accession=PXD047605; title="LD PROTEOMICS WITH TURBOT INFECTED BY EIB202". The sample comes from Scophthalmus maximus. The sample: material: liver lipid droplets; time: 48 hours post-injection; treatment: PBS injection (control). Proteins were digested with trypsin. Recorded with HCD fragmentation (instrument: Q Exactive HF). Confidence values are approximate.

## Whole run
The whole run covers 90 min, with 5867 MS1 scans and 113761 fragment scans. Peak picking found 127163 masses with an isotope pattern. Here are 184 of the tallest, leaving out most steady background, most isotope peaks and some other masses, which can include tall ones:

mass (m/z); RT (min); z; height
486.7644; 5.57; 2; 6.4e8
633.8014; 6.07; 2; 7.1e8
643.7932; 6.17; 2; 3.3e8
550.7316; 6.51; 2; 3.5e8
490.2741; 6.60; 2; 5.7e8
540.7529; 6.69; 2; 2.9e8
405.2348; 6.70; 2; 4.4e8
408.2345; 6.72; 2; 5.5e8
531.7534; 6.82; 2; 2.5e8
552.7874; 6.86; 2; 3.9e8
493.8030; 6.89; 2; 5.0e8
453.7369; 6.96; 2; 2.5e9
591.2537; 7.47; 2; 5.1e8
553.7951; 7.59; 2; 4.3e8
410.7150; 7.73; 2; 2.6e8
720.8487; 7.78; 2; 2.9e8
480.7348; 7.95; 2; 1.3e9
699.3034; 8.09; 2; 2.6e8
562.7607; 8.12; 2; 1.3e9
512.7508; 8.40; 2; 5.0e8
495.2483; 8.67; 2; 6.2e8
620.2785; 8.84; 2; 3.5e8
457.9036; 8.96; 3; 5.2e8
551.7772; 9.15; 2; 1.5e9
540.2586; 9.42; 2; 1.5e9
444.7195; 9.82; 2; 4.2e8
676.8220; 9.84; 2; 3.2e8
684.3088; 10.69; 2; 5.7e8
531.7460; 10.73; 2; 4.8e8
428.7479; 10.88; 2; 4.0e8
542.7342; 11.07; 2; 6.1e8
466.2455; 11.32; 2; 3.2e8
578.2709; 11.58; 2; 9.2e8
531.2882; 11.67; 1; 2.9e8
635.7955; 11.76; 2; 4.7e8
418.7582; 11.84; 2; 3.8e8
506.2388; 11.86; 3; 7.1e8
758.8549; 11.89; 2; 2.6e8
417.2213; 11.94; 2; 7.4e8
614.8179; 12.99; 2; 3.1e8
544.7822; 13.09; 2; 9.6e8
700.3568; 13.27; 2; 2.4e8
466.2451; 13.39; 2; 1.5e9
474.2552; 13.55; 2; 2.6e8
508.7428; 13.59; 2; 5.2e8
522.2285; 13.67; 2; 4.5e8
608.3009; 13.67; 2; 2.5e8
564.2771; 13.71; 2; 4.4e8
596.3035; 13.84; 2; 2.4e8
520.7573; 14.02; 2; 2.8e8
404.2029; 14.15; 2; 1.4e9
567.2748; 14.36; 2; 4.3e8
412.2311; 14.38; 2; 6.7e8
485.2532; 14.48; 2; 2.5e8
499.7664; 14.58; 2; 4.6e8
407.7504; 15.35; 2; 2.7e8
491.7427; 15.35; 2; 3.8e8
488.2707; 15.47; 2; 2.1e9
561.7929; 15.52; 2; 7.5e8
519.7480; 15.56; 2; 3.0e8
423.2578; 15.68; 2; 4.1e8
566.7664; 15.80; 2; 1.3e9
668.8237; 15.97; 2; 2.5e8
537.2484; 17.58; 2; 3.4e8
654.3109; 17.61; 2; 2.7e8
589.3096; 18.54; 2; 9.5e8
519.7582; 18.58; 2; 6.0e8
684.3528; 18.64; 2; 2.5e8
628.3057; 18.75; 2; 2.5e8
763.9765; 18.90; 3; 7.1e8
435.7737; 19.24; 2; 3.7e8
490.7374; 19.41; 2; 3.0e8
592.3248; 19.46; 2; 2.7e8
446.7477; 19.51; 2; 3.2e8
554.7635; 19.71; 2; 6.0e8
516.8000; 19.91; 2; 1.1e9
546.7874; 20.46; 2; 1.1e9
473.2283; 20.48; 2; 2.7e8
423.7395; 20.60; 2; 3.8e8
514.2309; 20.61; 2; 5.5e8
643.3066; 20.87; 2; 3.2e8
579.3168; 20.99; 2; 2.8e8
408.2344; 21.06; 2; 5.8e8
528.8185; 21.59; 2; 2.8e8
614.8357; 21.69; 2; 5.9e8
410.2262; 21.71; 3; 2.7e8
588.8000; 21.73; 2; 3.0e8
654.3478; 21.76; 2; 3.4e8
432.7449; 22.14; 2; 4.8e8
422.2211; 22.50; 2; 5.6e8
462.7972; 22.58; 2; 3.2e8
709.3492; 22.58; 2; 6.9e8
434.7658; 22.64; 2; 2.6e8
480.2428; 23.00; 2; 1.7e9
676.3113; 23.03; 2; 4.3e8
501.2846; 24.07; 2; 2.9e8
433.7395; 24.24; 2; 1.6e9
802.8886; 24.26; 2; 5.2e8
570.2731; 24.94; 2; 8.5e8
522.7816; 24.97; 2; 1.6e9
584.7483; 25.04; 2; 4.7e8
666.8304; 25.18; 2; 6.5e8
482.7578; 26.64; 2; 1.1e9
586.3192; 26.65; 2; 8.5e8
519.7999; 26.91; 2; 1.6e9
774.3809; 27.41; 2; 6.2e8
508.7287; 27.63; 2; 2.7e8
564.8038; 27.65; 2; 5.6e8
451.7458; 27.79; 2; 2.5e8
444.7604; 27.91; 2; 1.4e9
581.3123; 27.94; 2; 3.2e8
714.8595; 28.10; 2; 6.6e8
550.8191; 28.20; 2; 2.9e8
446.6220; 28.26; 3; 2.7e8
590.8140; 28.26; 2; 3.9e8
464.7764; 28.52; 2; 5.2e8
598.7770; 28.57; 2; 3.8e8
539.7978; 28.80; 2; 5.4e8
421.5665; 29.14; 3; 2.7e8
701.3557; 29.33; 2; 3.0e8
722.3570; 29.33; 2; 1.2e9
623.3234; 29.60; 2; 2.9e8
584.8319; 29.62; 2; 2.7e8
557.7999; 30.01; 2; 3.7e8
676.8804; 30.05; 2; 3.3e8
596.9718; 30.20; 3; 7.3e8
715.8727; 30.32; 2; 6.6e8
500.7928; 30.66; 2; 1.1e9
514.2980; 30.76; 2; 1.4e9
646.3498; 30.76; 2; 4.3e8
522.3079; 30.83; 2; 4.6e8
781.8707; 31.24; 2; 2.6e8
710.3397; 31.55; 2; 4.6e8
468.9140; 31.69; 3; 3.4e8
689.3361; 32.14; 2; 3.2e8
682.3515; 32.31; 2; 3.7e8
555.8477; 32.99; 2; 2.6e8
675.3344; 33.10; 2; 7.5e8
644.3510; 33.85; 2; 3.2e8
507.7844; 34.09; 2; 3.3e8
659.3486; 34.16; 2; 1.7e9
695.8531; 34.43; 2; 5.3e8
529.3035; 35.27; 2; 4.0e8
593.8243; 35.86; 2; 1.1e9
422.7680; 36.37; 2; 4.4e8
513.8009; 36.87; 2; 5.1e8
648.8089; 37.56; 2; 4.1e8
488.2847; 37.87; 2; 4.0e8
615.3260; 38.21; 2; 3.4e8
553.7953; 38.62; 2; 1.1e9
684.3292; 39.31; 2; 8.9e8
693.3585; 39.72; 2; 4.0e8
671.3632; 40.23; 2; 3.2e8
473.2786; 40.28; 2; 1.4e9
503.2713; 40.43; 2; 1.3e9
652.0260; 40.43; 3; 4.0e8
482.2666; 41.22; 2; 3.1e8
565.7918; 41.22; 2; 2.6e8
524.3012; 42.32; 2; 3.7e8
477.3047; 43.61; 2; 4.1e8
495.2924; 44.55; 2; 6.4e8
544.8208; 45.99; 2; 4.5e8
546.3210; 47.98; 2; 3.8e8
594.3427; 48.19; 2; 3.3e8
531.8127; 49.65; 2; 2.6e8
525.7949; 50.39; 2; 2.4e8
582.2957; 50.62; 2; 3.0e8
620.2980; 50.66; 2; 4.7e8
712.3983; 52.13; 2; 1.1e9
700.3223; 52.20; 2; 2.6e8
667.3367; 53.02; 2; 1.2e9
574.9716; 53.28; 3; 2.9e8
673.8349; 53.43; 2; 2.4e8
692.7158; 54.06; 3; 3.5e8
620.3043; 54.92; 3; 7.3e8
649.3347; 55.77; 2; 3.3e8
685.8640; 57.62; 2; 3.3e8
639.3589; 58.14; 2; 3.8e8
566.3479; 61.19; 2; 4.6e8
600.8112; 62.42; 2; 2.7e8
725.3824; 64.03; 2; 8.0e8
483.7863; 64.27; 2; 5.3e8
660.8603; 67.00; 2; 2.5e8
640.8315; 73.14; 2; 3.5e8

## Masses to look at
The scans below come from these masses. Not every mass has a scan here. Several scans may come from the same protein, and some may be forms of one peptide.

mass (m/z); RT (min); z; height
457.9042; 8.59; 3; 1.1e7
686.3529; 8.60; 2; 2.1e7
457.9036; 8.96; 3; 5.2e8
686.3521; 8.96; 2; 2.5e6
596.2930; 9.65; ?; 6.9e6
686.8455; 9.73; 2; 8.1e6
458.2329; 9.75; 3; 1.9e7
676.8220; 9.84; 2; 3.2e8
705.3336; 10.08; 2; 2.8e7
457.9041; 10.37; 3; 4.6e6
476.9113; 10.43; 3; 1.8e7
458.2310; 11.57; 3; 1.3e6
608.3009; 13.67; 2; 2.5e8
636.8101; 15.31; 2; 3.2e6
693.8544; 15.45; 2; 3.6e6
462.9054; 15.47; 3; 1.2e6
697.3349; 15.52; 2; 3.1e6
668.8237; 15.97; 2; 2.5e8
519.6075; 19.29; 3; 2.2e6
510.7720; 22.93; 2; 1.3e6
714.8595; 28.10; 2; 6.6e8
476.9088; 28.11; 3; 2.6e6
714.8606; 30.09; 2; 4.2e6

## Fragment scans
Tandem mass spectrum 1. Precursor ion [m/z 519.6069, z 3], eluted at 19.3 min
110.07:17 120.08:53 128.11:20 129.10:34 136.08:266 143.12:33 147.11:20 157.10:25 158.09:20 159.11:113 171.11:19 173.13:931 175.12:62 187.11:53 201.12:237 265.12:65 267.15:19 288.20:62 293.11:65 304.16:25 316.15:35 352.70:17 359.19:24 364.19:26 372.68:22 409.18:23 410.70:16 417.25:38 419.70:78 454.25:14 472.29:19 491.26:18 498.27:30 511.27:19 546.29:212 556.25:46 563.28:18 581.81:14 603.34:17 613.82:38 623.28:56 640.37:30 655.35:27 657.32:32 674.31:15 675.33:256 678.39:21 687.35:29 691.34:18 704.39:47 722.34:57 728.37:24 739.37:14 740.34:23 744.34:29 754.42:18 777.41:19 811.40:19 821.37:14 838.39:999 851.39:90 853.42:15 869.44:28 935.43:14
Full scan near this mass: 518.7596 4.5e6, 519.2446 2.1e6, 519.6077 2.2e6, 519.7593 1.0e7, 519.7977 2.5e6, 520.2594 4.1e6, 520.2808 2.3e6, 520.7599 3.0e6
Top candidate: [Acetyl]-THQFPSLTAEQKK
Confidence in the match: 0.90
Competing matches: none close
Interpreted peaks:
110.07 → H immonium
120.08 → F immonium
129.10 → y1-H2O
147.11 → y1
352.70 → y6++
409.18 → b3
556.25 → b4
603.34 → y5
704.39 → y6
740.34 → b6
853.42 → b7
Probably mixed in: SIYEEELR [z=2] - y1 175.12, b2 201.12, y2 288.20, b3 364.19, y3 417.25, y4 546.29, y5 675.33, y6 838.39

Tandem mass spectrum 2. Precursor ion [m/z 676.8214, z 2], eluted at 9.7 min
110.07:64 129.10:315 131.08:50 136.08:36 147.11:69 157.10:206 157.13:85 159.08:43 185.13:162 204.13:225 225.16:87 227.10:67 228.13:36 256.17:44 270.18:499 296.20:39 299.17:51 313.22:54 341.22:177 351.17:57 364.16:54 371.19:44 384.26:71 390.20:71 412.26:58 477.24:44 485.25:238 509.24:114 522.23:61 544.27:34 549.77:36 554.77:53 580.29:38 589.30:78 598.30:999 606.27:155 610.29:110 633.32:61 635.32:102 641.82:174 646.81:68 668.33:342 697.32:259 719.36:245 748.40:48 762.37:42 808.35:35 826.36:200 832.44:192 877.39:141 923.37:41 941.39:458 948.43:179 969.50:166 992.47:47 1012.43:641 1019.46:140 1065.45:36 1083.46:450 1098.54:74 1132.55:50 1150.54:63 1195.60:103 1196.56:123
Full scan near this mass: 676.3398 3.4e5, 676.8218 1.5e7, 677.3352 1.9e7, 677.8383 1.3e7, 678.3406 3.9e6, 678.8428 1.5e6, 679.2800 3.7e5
Top candidate: GVLAADESTGTM[Oxidation]GK
Confidence in the match: 0.99
Competing matches: none close
Interpreted peaks:
129.10 → a2
147.11 → y1
157.10 → b2
157.13 → internal-LA-CO
185.13 → internal-LA
204.13 → y2
256.17 → internal-LAA
270.18 → b3
313.22 → a4
341.22 → b4
351.17 → y3
371.19 → internal-LAAD
384.26 → a5
412.26 → b5
509.24 → y5
610.29 → y6
633.32 → y7-CH4SO
697.32 → y7
762.37 → y8-CH4SO
808.35 → y8-H2O
826.36 → y8
877.39 → y9-CH4SO
923.37 → y9-H2O
941.39 → y9
948.43 → y10-CH4SO
1012.43 → y10
1019.46 → y11-CH4SO
1065.45 → y11-H2O
1083.46 → y11
1132.55 → y12-CH4SO
1196.56 → y12
Probably mixed in: ASPEHIISEGEGK [z=2] - b2 159.08, y4 390.20, b5 522.23, y6 606.27, b6 635.32, y7 719.36, b7 748.40, y8 832.44, y9 969.50, y10 1098.54, b11 1150.54, y11 1195.60

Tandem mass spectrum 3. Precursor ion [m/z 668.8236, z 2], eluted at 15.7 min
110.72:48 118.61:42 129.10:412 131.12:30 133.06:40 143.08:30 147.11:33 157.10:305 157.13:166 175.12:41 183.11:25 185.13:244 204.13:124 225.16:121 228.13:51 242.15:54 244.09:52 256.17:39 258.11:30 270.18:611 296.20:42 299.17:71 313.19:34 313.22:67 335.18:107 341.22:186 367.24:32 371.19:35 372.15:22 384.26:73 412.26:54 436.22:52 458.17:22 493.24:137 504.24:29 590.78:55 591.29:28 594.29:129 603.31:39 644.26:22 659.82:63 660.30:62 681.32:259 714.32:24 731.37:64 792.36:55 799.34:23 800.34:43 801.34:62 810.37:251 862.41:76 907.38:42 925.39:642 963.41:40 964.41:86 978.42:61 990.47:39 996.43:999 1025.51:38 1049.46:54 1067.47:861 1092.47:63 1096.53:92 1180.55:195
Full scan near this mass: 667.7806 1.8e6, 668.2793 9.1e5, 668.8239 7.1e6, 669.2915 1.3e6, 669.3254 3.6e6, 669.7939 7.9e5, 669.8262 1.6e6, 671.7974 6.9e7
Against scan 2, the neutral mass is about 16.00 Da lighter. Shared peaks include that scan's b2, b3, b4, b5, y1 and y2. Moved by the same mass: scan 2's y3 to 335.18, y5 to 493.24, y6 to 594.29, y7 to 681.32, y8 to 810.37.
Top candidate: GVLAADESTGTMGK
Confidence in the match: 0.99
Competing matches: none close
Interpreted peaks:
129.10 → a2
143.08 → internal-AA
147.11 → y1
157.10 → b2
157.13 → internal-LA-CO
185.13 → internal-LA
204.13 → y2
256.17 → internal-LAA
258.11 → internal-AAD
270.18 → b3
313.22 → a4
335.18 → y3
341.22 → b4
371.19 → internal-LAAD
384.26 → a5
412.26 → b5
436.22 → y4
493.24 → y5
590.78 → y12++
594.29 → y6
659.82 → parent-H2O++
660.30 → parent-NH3++
681.32 → y7
792.36 → y8-H2O
810.37 → y8
907.38 → y9-H2O
925.39 → y9
978.42 → y10-H2O
996.43 → y10
1049.46 → y11-H2O
1067.47 → y11
1180.55 → y12
Probably mixed in: ESMQMQVEAER [z=2] - y1 175.12, y4 504.24, y5 603.31, y6 731.37, y7 862.41, y8 990.47

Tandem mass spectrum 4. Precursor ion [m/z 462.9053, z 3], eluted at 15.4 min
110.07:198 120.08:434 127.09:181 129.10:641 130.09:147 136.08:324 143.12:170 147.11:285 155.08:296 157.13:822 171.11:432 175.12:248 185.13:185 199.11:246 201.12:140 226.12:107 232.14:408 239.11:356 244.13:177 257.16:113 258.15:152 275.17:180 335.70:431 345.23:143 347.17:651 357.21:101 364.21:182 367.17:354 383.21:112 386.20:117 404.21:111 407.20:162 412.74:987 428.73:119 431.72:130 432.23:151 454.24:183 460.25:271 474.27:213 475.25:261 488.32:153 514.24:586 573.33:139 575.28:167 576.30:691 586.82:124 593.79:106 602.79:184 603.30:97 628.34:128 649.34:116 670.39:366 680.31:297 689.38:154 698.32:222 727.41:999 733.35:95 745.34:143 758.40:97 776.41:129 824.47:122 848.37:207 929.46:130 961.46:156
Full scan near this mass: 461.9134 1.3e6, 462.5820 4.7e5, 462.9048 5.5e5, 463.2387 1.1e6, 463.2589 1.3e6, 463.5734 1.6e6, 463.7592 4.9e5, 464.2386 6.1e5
Top candidate: THQFPSLTAEQK
Confidence in the match: 0.99
Competing matches: none close
Interpreted peaks:
110.07 → H immonium
120.08 → F immonium
129.10 → y1-H2O
130.09 → y1-NH3
147.11 → y1
239.11 → b2
257.16 → y2-H2O
258.15 → y2-NH3
275.17 → y2
367.17 → b3
386.20 → y3-H2O
404.21 → y3
428.73 → y8-NH3++
475.25 → y4
514.24 → b4
576.30 → y5
680.31 → b6-H2O
689.38 → y6
698.32 → b6
758.40 → y7-H2O
776.41 → y7
Probably mixed in: TPGPVEGLR [z=2] - y1 175.12, b2 199.11, y3 345.23, y4 474.27, y5 573.33, y6 670.39, y7 727.41

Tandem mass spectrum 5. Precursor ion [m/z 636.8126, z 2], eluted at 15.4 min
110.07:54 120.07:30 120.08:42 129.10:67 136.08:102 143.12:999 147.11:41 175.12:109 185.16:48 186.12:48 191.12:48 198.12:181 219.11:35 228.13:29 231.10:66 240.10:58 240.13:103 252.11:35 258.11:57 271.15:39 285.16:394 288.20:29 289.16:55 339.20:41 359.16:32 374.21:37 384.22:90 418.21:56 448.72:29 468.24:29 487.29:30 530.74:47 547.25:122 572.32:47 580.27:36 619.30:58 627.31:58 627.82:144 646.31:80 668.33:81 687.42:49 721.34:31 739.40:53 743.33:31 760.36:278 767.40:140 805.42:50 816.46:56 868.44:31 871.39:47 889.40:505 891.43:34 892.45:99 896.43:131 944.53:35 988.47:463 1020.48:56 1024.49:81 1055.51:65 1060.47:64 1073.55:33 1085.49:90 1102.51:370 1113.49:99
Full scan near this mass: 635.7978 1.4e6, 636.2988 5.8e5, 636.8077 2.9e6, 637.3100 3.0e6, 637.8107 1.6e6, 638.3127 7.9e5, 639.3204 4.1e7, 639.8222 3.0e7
Top candidate: [Carbamidomethyl]-INVENVEENR
Confidence in the match: 0.70
Competing matches: none close
Interpreted peaks:
143.12 → a1
175.12 → y1
271.15 → y2-H2O
285.16 → b2
289.16 → y2
384.22 → b3
418.21 → y3
547.25 → y4
627.31 → b5
646.31 → y5
743.33 → y6-NH3
760.36 → y6
871.39 → y7-H2O
889.40 → y7
988.47 → y8
1085.49 → y9-NH3
1102.51 → y9

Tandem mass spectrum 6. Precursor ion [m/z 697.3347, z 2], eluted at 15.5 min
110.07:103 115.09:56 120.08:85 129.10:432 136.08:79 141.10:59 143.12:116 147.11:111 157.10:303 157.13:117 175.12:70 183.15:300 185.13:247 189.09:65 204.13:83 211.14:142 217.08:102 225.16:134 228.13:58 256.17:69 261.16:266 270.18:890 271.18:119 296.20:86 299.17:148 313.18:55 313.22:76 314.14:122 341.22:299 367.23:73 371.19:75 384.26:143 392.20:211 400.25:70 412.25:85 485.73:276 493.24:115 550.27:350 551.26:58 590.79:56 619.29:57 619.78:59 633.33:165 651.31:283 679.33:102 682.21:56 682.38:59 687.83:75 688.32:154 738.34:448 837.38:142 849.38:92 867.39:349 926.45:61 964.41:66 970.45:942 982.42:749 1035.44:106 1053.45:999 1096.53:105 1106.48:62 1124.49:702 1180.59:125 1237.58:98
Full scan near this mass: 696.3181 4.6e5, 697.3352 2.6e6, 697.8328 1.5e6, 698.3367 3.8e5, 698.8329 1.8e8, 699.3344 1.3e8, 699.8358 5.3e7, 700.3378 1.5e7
Compared with scan 3, this peptide measures about 57.02 Da heavier. Shared peaks include scan 3's b2, b3, b4, b5, y1 and y2. Shifted by that mass: scan 3's y3 to 392.20, y4 to 493.24, y5 to 550.27, y6 to 651.31, y7 to 738.34.
Top candidate: GVLAADESTGTM[Carbamidomethyl]GK
Confidence in the match: 0.70
Competing matches: none close
Interpreted peaks:
129.10 → a2
147.11 → y1
157.10 → b2
157.13 → internal-LA-CO
185.13 → internal-LA
189.09 → internal-ST
204.13 → y2
217.08 → internal-ES
256.17 → internal-LAA
270.18 → b3
313.22 → a4
341.22 → b4
371.19 → internal-LAAD
384.26 → a5
392.20 → y3
412.25 → b5
493.24 → y4
550.27 → y5
619.29 → y12++
651.31 → y6
738.34 → y7
849.38 → y8-H2O
867.39 → y8
964.41 → y9-H2O
982.42 → y9
1035.44 → y10-H2O
1053.45 → y10
1106.48 → y11-H2O
1124.49 → y11
1237.58 → y12

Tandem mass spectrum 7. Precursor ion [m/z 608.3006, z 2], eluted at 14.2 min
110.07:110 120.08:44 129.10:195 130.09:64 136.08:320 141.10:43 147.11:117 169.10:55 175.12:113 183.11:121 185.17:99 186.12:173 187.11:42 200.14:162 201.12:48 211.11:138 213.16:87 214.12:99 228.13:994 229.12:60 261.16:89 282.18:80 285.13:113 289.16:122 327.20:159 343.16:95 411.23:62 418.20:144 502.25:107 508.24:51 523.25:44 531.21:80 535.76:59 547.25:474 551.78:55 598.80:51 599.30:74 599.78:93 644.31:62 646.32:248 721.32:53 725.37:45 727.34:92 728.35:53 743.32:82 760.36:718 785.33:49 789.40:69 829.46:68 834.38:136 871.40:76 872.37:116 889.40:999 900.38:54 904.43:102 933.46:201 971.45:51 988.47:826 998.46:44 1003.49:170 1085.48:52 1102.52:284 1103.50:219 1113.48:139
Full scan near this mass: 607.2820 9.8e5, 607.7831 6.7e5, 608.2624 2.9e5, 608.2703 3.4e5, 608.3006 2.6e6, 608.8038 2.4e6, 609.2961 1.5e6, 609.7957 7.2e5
Top candidate: INVENVEENR
Confidence in the match: 0.99
Competing matches: none close
Interpreted peaks:
175.12 → y1
186.12 → internal-NV-CO
200.14 → a2
201.12 → internal-VE-CO
211.11 → b2-NH3
214.12 → internal-NV
228.13 → b2
229.12 → internal-VE
289.16 → y2
327.20 → b3
343.16 → internal-NVE
418.20 → y3
547.25 → y4
646.32 → y5
760.36 → y6
871.40 → y7-H2O
872.37 → y7-NH3
889.40 → y7
971.45 → y8-NH3
988.47 → y8
1085.48 → y9-NH3
1102.52 → y9

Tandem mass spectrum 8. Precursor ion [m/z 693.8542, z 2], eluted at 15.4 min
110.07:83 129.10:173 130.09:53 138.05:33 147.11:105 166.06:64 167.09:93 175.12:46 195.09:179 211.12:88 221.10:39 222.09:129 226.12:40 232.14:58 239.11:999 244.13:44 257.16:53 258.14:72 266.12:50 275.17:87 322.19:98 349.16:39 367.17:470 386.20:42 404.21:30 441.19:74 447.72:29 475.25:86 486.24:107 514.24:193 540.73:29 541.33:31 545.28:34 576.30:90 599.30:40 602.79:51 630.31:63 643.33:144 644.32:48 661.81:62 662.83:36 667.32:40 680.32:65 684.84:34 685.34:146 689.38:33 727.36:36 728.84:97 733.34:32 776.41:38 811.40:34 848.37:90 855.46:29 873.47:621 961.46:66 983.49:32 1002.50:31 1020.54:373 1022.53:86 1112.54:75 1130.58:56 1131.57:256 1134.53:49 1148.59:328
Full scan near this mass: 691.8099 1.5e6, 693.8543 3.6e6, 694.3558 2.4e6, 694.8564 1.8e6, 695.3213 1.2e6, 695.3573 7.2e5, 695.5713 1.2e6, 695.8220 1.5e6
Same neutral mass as scan 4, in a different charge state and at about the same time. Recurring here: scan 4's b4, y1, y2, y3, y4, y5, y6 and y7.
Top candidate: THQFPSLTAEQK
Confidence in the match: 0.99
Competing matches: none close
Interpreted peaks:
110.07 → H immonium
129.10 → y1-H2O
130.09 → y1-NH3
147.11 → y1
211.12 → a2
221.10 → b2-H2O
239.11 → b2
257.16 → y2-H2O
258.14 → y2-NH3
266.12 → internal-HQ
275.17 → y2
349.16 → b3-H2O
367.17 → b3
386.20 → y3-H2O
404.21 → y3
447.72 → b8-H2O++
475.25 → y4
514.24 → b4
576.30 → y5
599.30 → internal-PSLTAE
643.33 → y11++
680.32 → b6-H2O
685.34 → parent-NH3++
689.38 → y6
776.41 → y7
811.40 → b7
855.46 → y8-H2O
873.47 → y8
983.49 → b9
1020.54 → y9
1112.54 → b10
1130.58 → y10-H2O
1131.57 → y10-NH3
1148.59 → y10

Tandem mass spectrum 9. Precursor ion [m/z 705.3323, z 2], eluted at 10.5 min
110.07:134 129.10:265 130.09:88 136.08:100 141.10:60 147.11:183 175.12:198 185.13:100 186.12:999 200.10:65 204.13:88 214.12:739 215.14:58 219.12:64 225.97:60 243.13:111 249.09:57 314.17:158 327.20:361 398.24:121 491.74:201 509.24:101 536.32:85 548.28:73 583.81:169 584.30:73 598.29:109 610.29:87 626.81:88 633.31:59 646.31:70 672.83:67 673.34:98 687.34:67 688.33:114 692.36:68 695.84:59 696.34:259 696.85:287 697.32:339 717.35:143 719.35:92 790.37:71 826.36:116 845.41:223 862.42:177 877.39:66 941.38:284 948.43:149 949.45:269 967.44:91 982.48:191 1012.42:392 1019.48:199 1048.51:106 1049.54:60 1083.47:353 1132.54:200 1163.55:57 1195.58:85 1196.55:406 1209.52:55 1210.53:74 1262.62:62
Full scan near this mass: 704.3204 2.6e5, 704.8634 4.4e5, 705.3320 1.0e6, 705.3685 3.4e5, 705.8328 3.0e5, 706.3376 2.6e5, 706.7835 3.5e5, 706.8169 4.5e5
Against scan 2, this peptide measures about 57.02 Da heavier. Shared peaks include scan 2's y5, y6, y7, y8, y9, y10, y11 and y12. Moved by the same mass: scan 2's b2 to 214.12, b3 to 327.20, b4 to 398.24.
Top candidate: [Carbamidomethyl]-GVLAADESTGTM[Oxidation]GK
Confidence in the match: 0.75
Competing matches: none close
Interpreted peaks:
129.10 → y1-H2O
130.09 → y1-NH3
147.11 → y1
185.13 → internal-LA
186.12 → a2
204.13 → y2
214.12 → b2
249.09 → internal-TM[Oxidation]
327.20 → b3
398.24 → b4
509.24 → y5
584.30 → b6
610.29 → y6
673.34 → parent-CH4SO++
697.32 → y7
826.36 → y8
877.39 → y9-CH4SO
941.38 → y9
948.43 → y10-CH4SO
1012.42 → y10
1083.47 → y11
1132.54 → y12-CH4SO
1196.55 → y12

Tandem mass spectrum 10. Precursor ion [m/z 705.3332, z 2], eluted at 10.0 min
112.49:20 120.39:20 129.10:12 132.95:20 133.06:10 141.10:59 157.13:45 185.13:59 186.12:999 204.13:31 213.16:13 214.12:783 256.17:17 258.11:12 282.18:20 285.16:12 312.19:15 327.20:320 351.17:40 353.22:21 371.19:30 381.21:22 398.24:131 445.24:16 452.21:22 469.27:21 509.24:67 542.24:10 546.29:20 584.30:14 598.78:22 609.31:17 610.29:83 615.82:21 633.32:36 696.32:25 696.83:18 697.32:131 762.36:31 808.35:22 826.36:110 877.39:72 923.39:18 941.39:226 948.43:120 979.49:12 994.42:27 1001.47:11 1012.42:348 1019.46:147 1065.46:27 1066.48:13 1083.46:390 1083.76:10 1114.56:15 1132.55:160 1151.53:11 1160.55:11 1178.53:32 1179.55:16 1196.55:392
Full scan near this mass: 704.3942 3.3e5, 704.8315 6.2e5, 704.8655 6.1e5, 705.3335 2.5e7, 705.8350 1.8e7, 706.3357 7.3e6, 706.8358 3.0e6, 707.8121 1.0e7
Compared with scan 2, the neutral mass is about 57.02 Da heavier. Recurring here: that scan's y5, y6, y7, y8, y9, y10, y11 and y12. Moved by the same mass: that scan's b2 to 214.12, b3 to 327.20, b4 to 398.24, b5 to 469.27.
Top candidate: [Carbamidomethyl]-GVLAADESTGTM[Oxidation]GK
Confidence in the match: 0.55
Competing matches: none close
Interpreted peaks:
129.10 → y1-H2O
157.13 → internal-LA-CO
185.13 → internal-LA
186.12 → a2
204.13 → y2
213.16 → internal-VL
214.12 → b2
256.17 → internal-LAA
258.11 → internal-AAD
327.20 → b3
351.17 → y3
371.19 → internal-LAAD
398.24 → b4
445.24 → y5-CH4SO
452.21 → y4
469.27 → b5
509.24 → y5
542.24 → y11++
546.29 → y6-CH4SO
584.30 → b6
598.78 → y12++
610.29 → y6
633.32 → y7-CH4SO
697.32 → y7
762.36 → y8-CH4SO
808.35 → y8-H2O
826.36 → y8
877.39 → y9-CH4SO
941.39 → y9
948.43 → y10-CH4SO
994.42 → y10-H2O
1012.42 → y10
1019.46 → y11-CH4SO
1065.46 → y11-H2O
1083.46 → y11
1132.55 → y12-CH4SO
1178.53 → y12-H2O
1196.55 → y12

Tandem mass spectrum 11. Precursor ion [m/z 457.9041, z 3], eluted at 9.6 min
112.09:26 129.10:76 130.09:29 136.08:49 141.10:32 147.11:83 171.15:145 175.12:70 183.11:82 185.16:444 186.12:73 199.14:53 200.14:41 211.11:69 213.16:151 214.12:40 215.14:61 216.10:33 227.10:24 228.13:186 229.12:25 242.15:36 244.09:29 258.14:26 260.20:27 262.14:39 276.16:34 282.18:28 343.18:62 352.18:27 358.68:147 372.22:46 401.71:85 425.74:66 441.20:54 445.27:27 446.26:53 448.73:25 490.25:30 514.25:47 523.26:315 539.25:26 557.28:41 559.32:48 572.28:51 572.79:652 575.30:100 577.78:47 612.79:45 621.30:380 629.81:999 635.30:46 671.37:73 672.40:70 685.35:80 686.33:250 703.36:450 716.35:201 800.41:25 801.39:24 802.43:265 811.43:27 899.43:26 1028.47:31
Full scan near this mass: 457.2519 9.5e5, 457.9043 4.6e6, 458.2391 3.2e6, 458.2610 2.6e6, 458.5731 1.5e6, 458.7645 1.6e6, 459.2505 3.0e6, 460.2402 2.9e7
Against scan 7, the neutral mass is about 156.10 Da heavier. Recurring here: scan 7's b2 and y1. Moved by the same mass: that scan's y2 to 445.27 (y3 here), y4 to 703.36 (y5 here), y5 to 802.43 (y6 here).
Top candidate: INVENVEENRR
Confidence in the match: 0.99
Competing matches: none close
Interpreted peaks:
112.09 → R-NH3 immonium
175.12 → y1
186.12 → internal-NV-CO
200.14 → a2
211.11 → b2-NH3
214.12 → internal-NV
216.10 → internal-EN-CO
228.13 → b2
229.12 → internal-VE
244.09 → internal-EN
343.18 → y5-H2O++
352.18 → y5++
401.71 → y6++
445.27 → y3
514.25 → y8-H2O++
523.26 → y8++
557.28 → y4-NH3
572.79 → y9++
621.30 → y10-NH3++
629.81 → y10++
686.33 → y5-NH3
703.36 → y5
802.43 → y6
899.43 → y7-NH3
1028.47 → y8-NH3

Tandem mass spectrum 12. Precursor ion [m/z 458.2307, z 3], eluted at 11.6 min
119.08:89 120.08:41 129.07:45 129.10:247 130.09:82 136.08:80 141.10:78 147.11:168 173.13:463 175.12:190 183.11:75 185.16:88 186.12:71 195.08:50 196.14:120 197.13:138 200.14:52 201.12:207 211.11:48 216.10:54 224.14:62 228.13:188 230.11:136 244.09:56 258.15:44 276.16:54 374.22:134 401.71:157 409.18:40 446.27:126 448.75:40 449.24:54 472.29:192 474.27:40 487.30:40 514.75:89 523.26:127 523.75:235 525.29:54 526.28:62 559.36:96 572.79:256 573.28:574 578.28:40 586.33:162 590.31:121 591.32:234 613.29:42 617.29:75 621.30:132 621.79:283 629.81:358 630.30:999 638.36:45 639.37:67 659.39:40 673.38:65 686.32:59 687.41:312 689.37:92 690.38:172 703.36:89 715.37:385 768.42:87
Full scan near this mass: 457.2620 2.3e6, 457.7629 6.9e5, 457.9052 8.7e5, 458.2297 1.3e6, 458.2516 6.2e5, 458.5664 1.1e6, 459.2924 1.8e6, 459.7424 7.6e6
Compared with scan 11, the neutral mass is about 0.98 Da heavier. Shared peaks include that scan's b2, y1, y5 and y6++. Shifted by that mass, divided by the ion's charge: that scan's y8++ to 523.75, y9++ to 573.28, y10++ to 630.30.
Top candidate: INVEN[Deamidated]VEENRR
Confidence in the match: 0.95
Competing matches: none close
Interpreted peaks:
175.12 → y1
200.14 → a2
211.11 → b2-NH3
228.13 → b2
401.71 → y6++
514.75 → y8-H2O++
523.75 → y8++
573.28 → y9++
621.30 → y10-H2O++
621.79 → y10-NH3++
630.30 → y10++
686.32 → y5-NH3
703.36 → y5

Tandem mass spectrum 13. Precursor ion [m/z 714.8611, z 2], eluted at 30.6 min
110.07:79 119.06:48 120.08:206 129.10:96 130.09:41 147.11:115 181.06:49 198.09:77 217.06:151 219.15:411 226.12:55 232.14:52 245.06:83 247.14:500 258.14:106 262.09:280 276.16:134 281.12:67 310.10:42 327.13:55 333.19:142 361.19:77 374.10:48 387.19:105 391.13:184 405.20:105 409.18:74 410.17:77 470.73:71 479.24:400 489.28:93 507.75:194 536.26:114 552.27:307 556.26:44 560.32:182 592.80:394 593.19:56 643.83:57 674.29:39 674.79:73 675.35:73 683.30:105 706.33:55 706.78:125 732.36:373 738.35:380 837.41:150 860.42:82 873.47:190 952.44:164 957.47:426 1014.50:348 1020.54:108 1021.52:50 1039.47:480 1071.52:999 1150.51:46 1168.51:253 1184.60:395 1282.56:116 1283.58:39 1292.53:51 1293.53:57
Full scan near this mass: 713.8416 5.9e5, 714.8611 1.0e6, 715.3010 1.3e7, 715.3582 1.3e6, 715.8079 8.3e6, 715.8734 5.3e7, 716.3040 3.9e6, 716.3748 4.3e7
Against scan 4, this peptide measures about 42.01 Da heavier. Recurring here: scan 4's y1. Moved by the same mass: that scan's b2 to 281.12, b3 to 409.18, b4 to 556.26.
Top candidate: [Acetyl]-THQFPSLTAEQK
Confidence in the match: 0.70
Competing matches: [Acetyl]-THQFPSLTAQEK, probability 0.20
Interpreted peaks for the leading candidate:
110.07 → H immonium
120.08 → F immonium
129.10 → y1-H2O
130.09 → y1-NH3
147.11 → y1
258.14 → y2-NH3
281.12 → b2
387.19 → y3-NH3
409.18 → b3
556.26 → b4
873.47 → y8
1020.54 → y9
Probably mixed in: M[Oxidation]NESDVWFEEK [z=2] - b2 262.09, y2 276.16, b3 391.13, y3 405.20, y4 552.27, b5 593.19, y5 738.35, y6 837.41, y7 952.44, y8 1039.47, y9 1168.51, y10 1282.56

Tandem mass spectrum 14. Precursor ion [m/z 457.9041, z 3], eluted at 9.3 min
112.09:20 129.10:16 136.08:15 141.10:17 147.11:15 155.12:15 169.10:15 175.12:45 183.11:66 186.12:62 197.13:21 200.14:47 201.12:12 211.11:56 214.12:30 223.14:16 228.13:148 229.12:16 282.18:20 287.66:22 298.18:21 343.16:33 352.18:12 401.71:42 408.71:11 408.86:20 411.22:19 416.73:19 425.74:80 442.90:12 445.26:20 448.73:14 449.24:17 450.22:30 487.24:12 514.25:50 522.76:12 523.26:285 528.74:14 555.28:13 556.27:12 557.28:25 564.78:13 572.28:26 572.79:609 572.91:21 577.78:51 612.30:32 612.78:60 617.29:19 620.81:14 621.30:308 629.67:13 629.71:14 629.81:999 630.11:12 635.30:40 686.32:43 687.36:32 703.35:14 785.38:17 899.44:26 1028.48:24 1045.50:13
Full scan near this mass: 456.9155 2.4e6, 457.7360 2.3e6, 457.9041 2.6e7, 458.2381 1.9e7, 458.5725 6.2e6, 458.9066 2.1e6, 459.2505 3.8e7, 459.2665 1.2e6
The same precursor as scan 11 and at about the same time. Recurring here: scan 11's y1, y3, y5, y5++, y6++, y8++, y9++ and y10++.
Top candidate: INVENVEENRR
Confidence in the match: 0.99
Competing matches: none close
Interpreted peaks:
112.09 → R-NH3 immonium
175.12 → y1
186.12 → internal-NV-CO
200.14 → a2
201.12 → internal-VE-CO
211.11 → b2-NH3
214.12 → internal-NV
223.14 → y3++
228.13 → b2
229.12 → internal-VE
287.66 → y4++
343.16 → internal-NVE
352.18 → y5++
401.71 → y6++
445.26 → y3
450.22 → y7-NH3++
514.25 → y8-H2O++
523.26 → y8++
557.28 → y4-NH3
572.79 → y9++
620.81 → y10-H2O++
621.30 → y10-NH3++
629.81 → y10++
686.32 → y5-NH3
703.35 → y5
785.38 → y6-NH3
899.44 → y7-NH3
1028.48 → y8-NH3
1045.50 → y8

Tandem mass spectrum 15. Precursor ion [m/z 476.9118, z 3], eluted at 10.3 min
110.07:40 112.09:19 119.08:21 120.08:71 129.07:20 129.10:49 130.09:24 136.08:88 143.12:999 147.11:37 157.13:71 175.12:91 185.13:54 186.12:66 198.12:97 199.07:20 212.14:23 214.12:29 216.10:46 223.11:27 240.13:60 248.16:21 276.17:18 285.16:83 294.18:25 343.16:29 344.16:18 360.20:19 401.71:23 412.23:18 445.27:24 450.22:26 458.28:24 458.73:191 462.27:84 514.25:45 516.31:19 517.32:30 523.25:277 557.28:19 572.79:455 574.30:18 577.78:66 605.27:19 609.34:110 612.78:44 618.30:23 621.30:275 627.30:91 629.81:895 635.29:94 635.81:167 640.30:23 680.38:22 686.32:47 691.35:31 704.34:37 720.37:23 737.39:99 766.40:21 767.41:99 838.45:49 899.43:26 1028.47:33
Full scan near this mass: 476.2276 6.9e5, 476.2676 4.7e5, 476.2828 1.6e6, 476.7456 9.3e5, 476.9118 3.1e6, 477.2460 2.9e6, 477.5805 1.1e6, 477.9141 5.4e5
Relative to scan 11, this peptide measures about 57.02 Da heavier. Recurring here: that scan's y1, y6++, y8++, y9++ and y10++. Shifted by that mass: scan 11's b2 to 285.16.
Top candidate: [Carbamidomethyl]-INVENVEENRR
Confidence in the match: 0.90
Competing matches: none close
Interpreted peaks:
112.09 → R-NH3 immonium
143.12 → a1
175.12 → y1
186.12 → internal-NV-CO
214.12 → internal-NV
285.16 → b2
343.16 → internal-NVE
401.71 → y6++
450.22 → y7-NH3++
458.73 → y7++
514.25 → y8-H2O++
523.25 → y8++
557.28 → y4-NH3
572.79 → y9++
574.30 → y4
621.30 → y10-NH3++
629.81 → y10++
686.32 → y5-NH3
899.43 → y7-NH3
1028.47 → y8-NH3

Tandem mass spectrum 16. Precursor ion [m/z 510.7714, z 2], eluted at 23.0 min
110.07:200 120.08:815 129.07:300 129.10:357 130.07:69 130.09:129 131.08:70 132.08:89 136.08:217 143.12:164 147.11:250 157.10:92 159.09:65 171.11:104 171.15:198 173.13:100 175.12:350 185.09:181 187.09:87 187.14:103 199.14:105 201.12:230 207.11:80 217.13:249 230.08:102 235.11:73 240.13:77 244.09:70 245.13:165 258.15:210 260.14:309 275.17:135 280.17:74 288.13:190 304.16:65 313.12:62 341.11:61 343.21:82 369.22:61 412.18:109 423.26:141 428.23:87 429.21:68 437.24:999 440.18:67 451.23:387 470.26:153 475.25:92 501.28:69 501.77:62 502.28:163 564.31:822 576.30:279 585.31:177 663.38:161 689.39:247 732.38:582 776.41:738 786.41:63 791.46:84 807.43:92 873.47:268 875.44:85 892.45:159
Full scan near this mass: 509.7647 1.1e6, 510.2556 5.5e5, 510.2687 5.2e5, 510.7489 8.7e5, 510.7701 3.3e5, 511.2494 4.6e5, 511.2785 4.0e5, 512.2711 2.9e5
Relative to scan 8, the neutral mass is about 366.17 Da lighter. The peaks in common include that scan's y1, y2, y4, y5, y6, y7 and y8.
Top candidate: FPSLTAEQK
Confidence in the match: 0.99
Competing matches: none close
Interpreted peaks:
120.08 → F immonium
129.10 → y1-H2O
130.09 → y1-NH3
147.11 → y1
217.13 → a2
245.13 → b2
258.15 → y2-NH3
275.17 → y2
428.23 → y8-H2O++
437.24 → y8++
470.26 → internal-PSLTA
475.25 → y4
501.77 → parent-H2O++
576.30 → y5
689.39 → y6
776.41 → y7
873.47 → y8

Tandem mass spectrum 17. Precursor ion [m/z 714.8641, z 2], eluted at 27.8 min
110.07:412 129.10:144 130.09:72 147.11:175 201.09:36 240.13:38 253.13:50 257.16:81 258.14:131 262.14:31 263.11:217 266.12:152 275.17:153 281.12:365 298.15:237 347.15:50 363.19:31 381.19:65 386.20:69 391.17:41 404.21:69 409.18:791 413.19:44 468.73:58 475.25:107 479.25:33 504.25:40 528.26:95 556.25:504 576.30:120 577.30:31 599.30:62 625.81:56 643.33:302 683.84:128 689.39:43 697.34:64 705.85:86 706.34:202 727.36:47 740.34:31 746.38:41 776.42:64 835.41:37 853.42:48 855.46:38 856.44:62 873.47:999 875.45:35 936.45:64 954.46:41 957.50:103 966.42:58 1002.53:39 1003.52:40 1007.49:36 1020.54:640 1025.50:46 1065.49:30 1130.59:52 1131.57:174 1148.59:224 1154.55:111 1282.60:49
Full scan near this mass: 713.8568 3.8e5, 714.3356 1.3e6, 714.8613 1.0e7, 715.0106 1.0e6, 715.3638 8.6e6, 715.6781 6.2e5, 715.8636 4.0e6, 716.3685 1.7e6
Compared with scan 4, the neutral mass is about 42.02 Da heavier. Shared peaks include scan 4's y1, y2, y3, y4, y5, y6 and y7. Moved by the same mass: scan 4's b3 to 409.18, b4 to 556.25, b6 to 740.34.
Top candidate: [Acetyl]-THQFPSLTAEQK
Confidence in the match: 0.90
Competing matches: none close
Interpreted peaks:
110.07 → H immonium
129.10 → y1-H2O
130.09 → y1-NH3
147.11 → y1
201.09 → internal-AE
253.13 → a2
257.16 → y2-H2O
258.14 → y2-NH3
263.11 → b2-H2O
266.12 → internal-HQ
275.17 → y2
281.12 → b2
381.19 → a3
386.20 → y3-H2O
391.17 → b3-H2O
404.21 → y3
409.18 → b3
413.19 → internal-HQF
468.73 → b8-H2O++
475.25 → y4
504.25 → b9-H2O++
528.26 → a4
556.25 → b4
576.30 → y5
599.30 → internal-PSLTAE
643.33 → y11++
689.39 → y6
705.85 → parent-H2O++
706.34 → parent-NH3++
740.34 → b6
776.42 → y7
835.41 → b7-H2O
853.42 → b7
855.46 → y8-H2O
856.44 → y8-NH3
873.47 → y8
936.45 → b8-H2O
954.46 → b8
1002.53 → y9-H2O
1007.49 → b9-H2O
1020.54 → y9
1025.50 → b9
1130.59 → y10-H2O
1131.57 → y10-NH3
1148.59 → y10
1154.55 → b10
1282.60 → b11

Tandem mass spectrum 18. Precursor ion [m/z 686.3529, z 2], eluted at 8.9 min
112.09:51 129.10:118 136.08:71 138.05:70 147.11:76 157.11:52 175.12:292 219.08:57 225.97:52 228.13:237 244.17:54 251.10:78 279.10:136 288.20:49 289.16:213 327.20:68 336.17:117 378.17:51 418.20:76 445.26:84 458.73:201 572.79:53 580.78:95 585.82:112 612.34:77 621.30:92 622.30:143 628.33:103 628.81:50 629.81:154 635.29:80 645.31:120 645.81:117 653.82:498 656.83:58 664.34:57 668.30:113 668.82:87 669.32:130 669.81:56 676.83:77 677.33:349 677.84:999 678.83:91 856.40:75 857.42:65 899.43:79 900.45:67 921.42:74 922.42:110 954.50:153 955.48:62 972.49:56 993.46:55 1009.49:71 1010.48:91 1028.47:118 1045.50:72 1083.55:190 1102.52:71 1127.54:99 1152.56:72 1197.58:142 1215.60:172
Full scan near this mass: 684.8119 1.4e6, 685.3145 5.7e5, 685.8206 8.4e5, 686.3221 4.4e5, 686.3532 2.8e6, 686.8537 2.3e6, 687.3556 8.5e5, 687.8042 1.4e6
The same neutral mass as scan 11, in a different charge state. The peaks in common include that scan's b2, y1, y3, y9++ and y10++.
Top candidate: INVENVEENRR
Confidence in the match: 0.98
Competing matches: none close
Interpreted peaks:
112.09 → R-NH3 immonium
157.11 → y1-H2O
175.12 → y1
228.13 → b2
327.20 → b3
445.26 → y3
458.73 → y7++
572.79 → y9++
621.30 → y10-NH3++
629.81 → y10++
677.84 → parent-NH3++
899.43 → y7-NH3
1028.47 → y8-NH3
1045.50 → y8
1127.54 → y9-NH3
1197.58 → b10

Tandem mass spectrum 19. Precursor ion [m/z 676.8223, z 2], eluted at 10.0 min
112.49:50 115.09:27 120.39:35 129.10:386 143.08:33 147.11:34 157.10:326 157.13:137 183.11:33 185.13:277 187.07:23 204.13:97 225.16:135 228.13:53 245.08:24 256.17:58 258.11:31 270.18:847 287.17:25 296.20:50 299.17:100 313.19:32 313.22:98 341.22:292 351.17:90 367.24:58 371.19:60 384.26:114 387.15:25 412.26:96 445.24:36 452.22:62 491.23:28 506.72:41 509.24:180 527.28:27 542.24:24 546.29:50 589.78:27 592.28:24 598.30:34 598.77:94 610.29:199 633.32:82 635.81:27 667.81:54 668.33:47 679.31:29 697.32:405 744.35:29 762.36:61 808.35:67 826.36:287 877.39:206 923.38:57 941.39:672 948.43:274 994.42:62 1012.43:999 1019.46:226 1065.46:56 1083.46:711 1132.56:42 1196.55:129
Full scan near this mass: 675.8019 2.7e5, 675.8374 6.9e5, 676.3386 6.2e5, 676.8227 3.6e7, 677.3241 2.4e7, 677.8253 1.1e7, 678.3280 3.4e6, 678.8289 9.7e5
The same precursor as scan 2 and at about the same time. Recurring here: scan 2's y5, y6, y7, y8, y9, y10, y11 and y12.
Top candidate: GVLAADESTGTM[Oxidation]GK
Confidence in the match: 0.99
Competing matches: none close
Interpreted peaks:
115.09 → internal-AA-CO
129.10 → a2
143.08 → internal-AA
147.11 → y1
157.10 → b2
157.13 → internal-LA-CO
185.13 → internal-LA
187.07 → internal-AD
204.13 → y2
245.08 → internal-DE
256.17 → internal-LAA
258.11 → internal-AAD
270.18 → b3
287.17 → y3-CH4SO
313.22 → a4
341.22 → b4
351.17 → y3
371.19 → internal-LAAD
384.26 → a5
387.15 → internal-AADE
412.26 → b5
445.24 → y5-CH4SO
452.22 → y4
491.23 → y5-H2O
506.72 → y10++
509.24 → y5
527.28 → b6
542.24 → y11++
546.29 → y6-CH4SO
589.78 → y12-H2O++
592.28 → y6-H2O
598.77 → y12++
610.29 → y6
633.32 → y7-CH4SO
667.81 → parent-H2O++
679.31 → y7-H2O
697.32 → y7
762.36 → y8-CH4SO
808.35 → y8-H2O
826.36 → y8
877.39 → y9-CH4SO
923.38 → y9-H2O
941.39 → y9
948.43 → y10-CH4SO
994.42 → y10-H2O
1012.43 → y10
1019.46 → y11-CH4SO
1083.46 → y11
1196.55 → y12

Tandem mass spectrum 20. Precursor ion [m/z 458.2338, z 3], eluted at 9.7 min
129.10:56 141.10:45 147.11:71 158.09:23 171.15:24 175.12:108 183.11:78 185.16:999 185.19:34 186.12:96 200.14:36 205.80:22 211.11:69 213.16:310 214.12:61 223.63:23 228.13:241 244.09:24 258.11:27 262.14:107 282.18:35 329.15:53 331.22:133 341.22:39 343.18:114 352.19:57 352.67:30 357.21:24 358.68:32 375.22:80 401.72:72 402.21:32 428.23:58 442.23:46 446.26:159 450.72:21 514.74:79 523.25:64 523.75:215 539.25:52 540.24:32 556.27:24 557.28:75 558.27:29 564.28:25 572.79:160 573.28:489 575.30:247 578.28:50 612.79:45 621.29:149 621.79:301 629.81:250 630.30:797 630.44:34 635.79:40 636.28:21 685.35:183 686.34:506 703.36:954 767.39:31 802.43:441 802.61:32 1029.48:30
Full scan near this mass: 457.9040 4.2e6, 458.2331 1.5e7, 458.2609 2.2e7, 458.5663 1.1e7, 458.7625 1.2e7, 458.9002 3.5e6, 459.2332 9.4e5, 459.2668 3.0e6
Same precursor as scan 12, but 2 min earlier. Shared peaks include scan 12's b2, y1, y8++, y9++ and y10++.
Top candidate: INVEN[Deamidated]VEENRR
Confidence in the match: 0.55
Competing matches: INVENVEEN[Deamidated]RR, probability 0.40
Interpreted peaks for the leading candidate:
158.09 → y1-NH3
175.12 → y1
186.12 → internal-NV-CO
200.14 → a2
211.11 → b2-NH3
214.12 → internal-NV
228.13 → b2
244.09 → internal-EN
331.22 → y2
428.23 → y3-NH3
450.72 → y7-NH3++
523.75 → y8++
557.28 → y4-NH3
564.28 → y9-H2O++
573.28 → y9++
621.29 → y10-H2O++
621.79 → y10-NH3++
630.30 → y10++

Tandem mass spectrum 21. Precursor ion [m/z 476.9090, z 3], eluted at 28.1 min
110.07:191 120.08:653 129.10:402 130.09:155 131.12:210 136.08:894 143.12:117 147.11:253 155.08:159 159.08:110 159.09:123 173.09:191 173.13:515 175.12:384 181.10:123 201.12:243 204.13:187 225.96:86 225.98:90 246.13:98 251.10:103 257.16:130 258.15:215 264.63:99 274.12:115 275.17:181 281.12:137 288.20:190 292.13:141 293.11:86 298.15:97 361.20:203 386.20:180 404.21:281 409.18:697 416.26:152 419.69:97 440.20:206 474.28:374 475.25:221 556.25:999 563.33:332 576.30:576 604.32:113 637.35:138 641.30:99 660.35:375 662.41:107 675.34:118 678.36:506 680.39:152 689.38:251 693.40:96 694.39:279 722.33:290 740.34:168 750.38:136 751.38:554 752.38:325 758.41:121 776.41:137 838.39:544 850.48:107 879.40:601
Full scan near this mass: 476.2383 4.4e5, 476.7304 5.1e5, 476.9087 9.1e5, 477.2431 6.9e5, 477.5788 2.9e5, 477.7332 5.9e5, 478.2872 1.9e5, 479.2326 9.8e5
The same neutral mass as scan 17, in a different charge state and at about the same time. Shared peaks include scan 17's b4, y1, y2, y3, y4, y5, y6 and y7.
Top candidate: [Acetyl]-THQFPSLTAEQK
Confidence in the match: 0.99
Competing matches: none close
Interpreted peaks:
110.07 → H immonium
120.08 → F immonium
129.10 → y1-H2O
130.09 → y1-NH3
147.11 → y1
257.16 → y2-H2O
258.15 → y2-NH3
275.17 → y2
281.12 → b2
386.20 → y3-H2O
404.21 → y3
409.18 → b3
475.25 → y4
556.25 → b4
576.30 → y5
689.38 → y6
722.33 → b6-H2O
758.41 → y7-H2O
776.41 → y7

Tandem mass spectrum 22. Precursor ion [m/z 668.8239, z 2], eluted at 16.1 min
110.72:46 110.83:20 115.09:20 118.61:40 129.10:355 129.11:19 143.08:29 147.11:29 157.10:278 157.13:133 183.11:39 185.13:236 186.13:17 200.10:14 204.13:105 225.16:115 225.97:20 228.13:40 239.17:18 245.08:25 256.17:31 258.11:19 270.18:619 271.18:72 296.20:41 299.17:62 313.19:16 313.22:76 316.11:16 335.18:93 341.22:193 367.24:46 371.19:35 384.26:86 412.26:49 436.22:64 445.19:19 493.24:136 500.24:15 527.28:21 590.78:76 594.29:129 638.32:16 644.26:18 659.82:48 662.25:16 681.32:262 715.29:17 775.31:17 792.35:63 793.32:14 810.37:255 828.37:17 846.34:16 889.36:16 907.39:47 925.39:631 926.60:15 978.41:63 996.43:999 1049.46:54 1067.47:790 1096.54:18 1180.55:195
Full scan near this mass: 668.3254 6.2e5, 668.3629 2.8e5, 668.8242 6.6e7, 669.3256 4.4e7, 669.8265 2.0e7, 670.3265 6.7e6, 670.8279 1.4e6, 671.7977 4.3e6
The same precursor as scan 3 and at about the same time. Shared peaks include that scan's y6, y7, y8, y9, y10, y11, y12 and y12++.
Top candidate: GVLAADESTGTMGK
Confidence in the match: 0.99
Competing matches: none close
Interpreted peaks:
115.09 → internal-AA-CO
129.10 → a2
143.08 → internal-AA
147.11 → y1
157.10 → b2
157.13 → internal-LA-CO
185.13 → internal-LA
186.13 → y2-H2O
204.13 → y2
245.08 → internal-DE
256.17 → internal-LAA
258.11 → internal-AAD
270.18 → b3
313.22 → a4
316.11 → internal-ADE
335.18 → y3
341.22 → b4
371.19 → internal-LAAD
384.26 → a5
412.26 → b5
436.22 → y4
493.24 → y5
527.28 → b6
590.78 → y12++
594.29 → y6
638.32 → b7-H2O
659.82 → parent-H2O++
681.32 → y7
792.35 → y8-H2O
810.37 → y8
907.39 → y9-H2O
925.39 → y9
978.41 → y10-H2O
996.43 → y10
1049.46 → y11-H2O
1067.47 → y11
1180.55 → y12

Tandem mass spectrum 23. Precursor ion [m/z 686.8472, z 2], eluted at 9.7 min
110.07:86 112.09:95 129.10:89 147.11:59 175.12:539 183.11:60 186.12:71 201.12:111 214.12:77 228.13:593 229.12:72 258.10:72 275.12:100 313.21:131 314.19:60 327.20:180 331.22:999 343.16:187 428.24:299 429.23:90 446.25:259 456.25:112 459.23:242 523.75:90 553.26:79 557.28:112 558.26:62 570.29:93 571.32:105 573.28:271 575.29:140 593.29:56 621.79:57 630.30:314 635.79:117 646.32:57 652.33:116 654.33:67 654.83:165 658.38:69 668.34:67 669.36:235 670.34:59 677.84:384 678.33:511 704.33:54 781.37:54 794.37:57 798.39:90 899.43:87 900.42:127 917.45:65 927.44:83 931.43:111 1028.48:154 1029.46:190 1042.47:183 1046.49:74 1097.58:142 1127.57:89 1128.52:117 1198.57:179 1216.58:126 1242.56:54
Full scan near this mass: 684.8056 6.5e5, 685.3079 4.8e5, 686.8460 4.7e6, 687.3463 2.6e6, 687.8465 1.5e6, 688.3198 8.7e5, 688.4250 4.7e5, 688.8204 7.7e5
The same neutral mass as scan 12, at another charge, but 2 min earlier. A modification may sit on another residue here, which would move the fragments between the two sites. Shared peaks include scan 12's b2, y1, y8++, y9++ and y10++.
Top candidate: INVENVEEN[Deamidated]RR
Confidence in the match: 0.99
Competing matches: none close
Interpreted peaks:
112.09 → R-NH3 immonium
175.12 → y1
186.12 → internal-NV-CO
201.12 → internal-VE-CO
214.12 → internal-NV
228.13 → b2
229.12 → internal-VE
313.21 → y2-H2O
314.19 → y2-NH3
327.20 → b3
331.22 → y2
343.16 → internal-NVE
428.24 → y3-H2O
446.25 → y3
456.25 → b4
459.23 → y7++
523.75 → y8++
553.26 → b5-NH3
557.28 → y4-H2O
558.26 → y4-NH3
570.29 → b5
573.28 → y9++
575.29 → y4
621.79 → y10-NH3++
630.30 → y10++
652.33 → b6-NH3
669.36 → b6
677.84 → parent-H2O++
678.33 → parent-NH3++
704.33 → y5
781.37 → b7-NH3
798.39 → b7
899.43 → y7-H2O
900.42 → y7-NH3
917.45 → y7
927.44 → b8
1028.48 → y8-H2O
1029.46 → y8-NH3
1042.47 → b9
1046.49 → y8
1128.52 → y9-NH3
1198.57 → b10
1242.56 → y10-NH3

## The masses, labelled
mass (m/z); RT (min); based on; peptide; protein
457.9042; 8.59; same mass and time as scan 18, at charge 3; INVENVEENRR; Fructose-bisphosphate aldolase (A0A6A4T4X9)
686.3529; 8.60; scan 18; INVENVEENRR; Fructose-bisphosphate aldolase (A0A6A4T4X9)
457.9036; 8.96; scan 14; INVENVEENRR; Fructose-bisphosphate aldolase (A0A6A4T4X9)
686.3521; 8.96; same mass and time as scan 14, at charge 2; INVENVEENRR; Fructose-bisphosphate aldolase (A0A6A4T4X9)
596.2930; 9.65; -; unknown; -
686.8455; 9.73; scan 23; INVENVEEN[Deamidated]RR; Fructose-bisphosphate aldolase (A0A6A4T4X9)
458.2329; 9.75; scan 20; INVEN[Deamidated]VEENRR (site uncertain); Fructose-bisphosphate aldolase (A0A6A4T4X9)
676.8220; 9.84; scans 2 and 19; GVLAADESTGTM[Oxidation]GK; Fructose-bisphosphate aldolase (A0A6A4T4X9)
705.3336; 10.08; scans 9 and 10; [Carbamidomethyl]-GVLAADESTGTM[Oxidation]GK (uncertain); Fructose-bisphosphate aldolase (A0A6A4T4X9), if the peptide is right
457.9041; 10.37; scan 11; INVENVEENRR; Fructose-bisphosphate aldolase (A0A6A4T4X9)
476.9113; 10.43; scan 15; [Carbamidomethyl]-INVENVEENRR; Fructose-bisphosphate aldolase (A0A6A4T4X9)
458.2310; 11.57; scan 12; INVEN[Deamidated]VEENRR; Fructose-bisphosphate aldolase (A0A6A4T4X9)
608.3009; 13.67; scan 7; INVENVEENR; Fructose-bisphosphate aldolase (A0A6A4T4X9)
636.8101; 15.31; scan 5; [Carbamidomethyl]-INVENVEENR (uncertain); Fructose-bisphosphate aldolase (A0A6A4T4X9), if the peptide is right
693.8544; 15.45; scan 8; THQFPSLTAEQK; Fructose-bisphosphate aldolase (A0A6A4T4X9)
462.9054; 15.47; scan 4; THQFPSLTAEQK; Fructose-bisphosphate aldolase (A0A6A4T4X9)
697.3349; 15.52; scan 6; GVLAADESTGTM[Carbamidomethyl]GK (uncertain); Fructose-bisphosphate aldolase (A0A6A4T4X9), if the peptide is right
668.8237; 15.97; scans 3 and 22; GVLAADESTGTMGK; Fructose-bisphosphate aldolase (A0A6A4T4X9)
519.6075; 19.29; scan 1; [Acetyl]-THQFPSLTAEQKK; Fructose-bisphosphate aldolase (A0A6A4T4X9)
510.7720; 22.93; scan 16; FPSLTAEQK; Fructose-bisphosphate aldolase (A0A6A4T4X9)
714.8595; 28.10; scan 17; [Acetyl]-THQFPSLTAEQK; Fructose-bisphosphate aldolase (A0A6A4T4X9)
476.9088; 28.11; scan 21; [Acetyl]-THQFPSLTAEQK; Fructose-bisphosphate aldolase (A0A6A4T4X9)
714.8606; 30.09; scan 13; [Acetyl]-THQFPSLTAEQK (uncertain); Fructose-bisphosphate aldolase (A0A6A4T4X9), if the peptide is right

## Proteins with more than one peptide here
- Scans 1, 2, 3, 4, 7, 8, 11, 12, 14, 15, 16, 17, 18, 19, 20, 21, 22 and 23: 6 peptides of Fructose-bisphosphate aldolase (F2P81_007623, A0A6A4T4X9). These scans cover residues 26-38, 53-66 and 71-81 of its 388 residues. Scans 5, 6, 9, 10 and 13 may belong here too.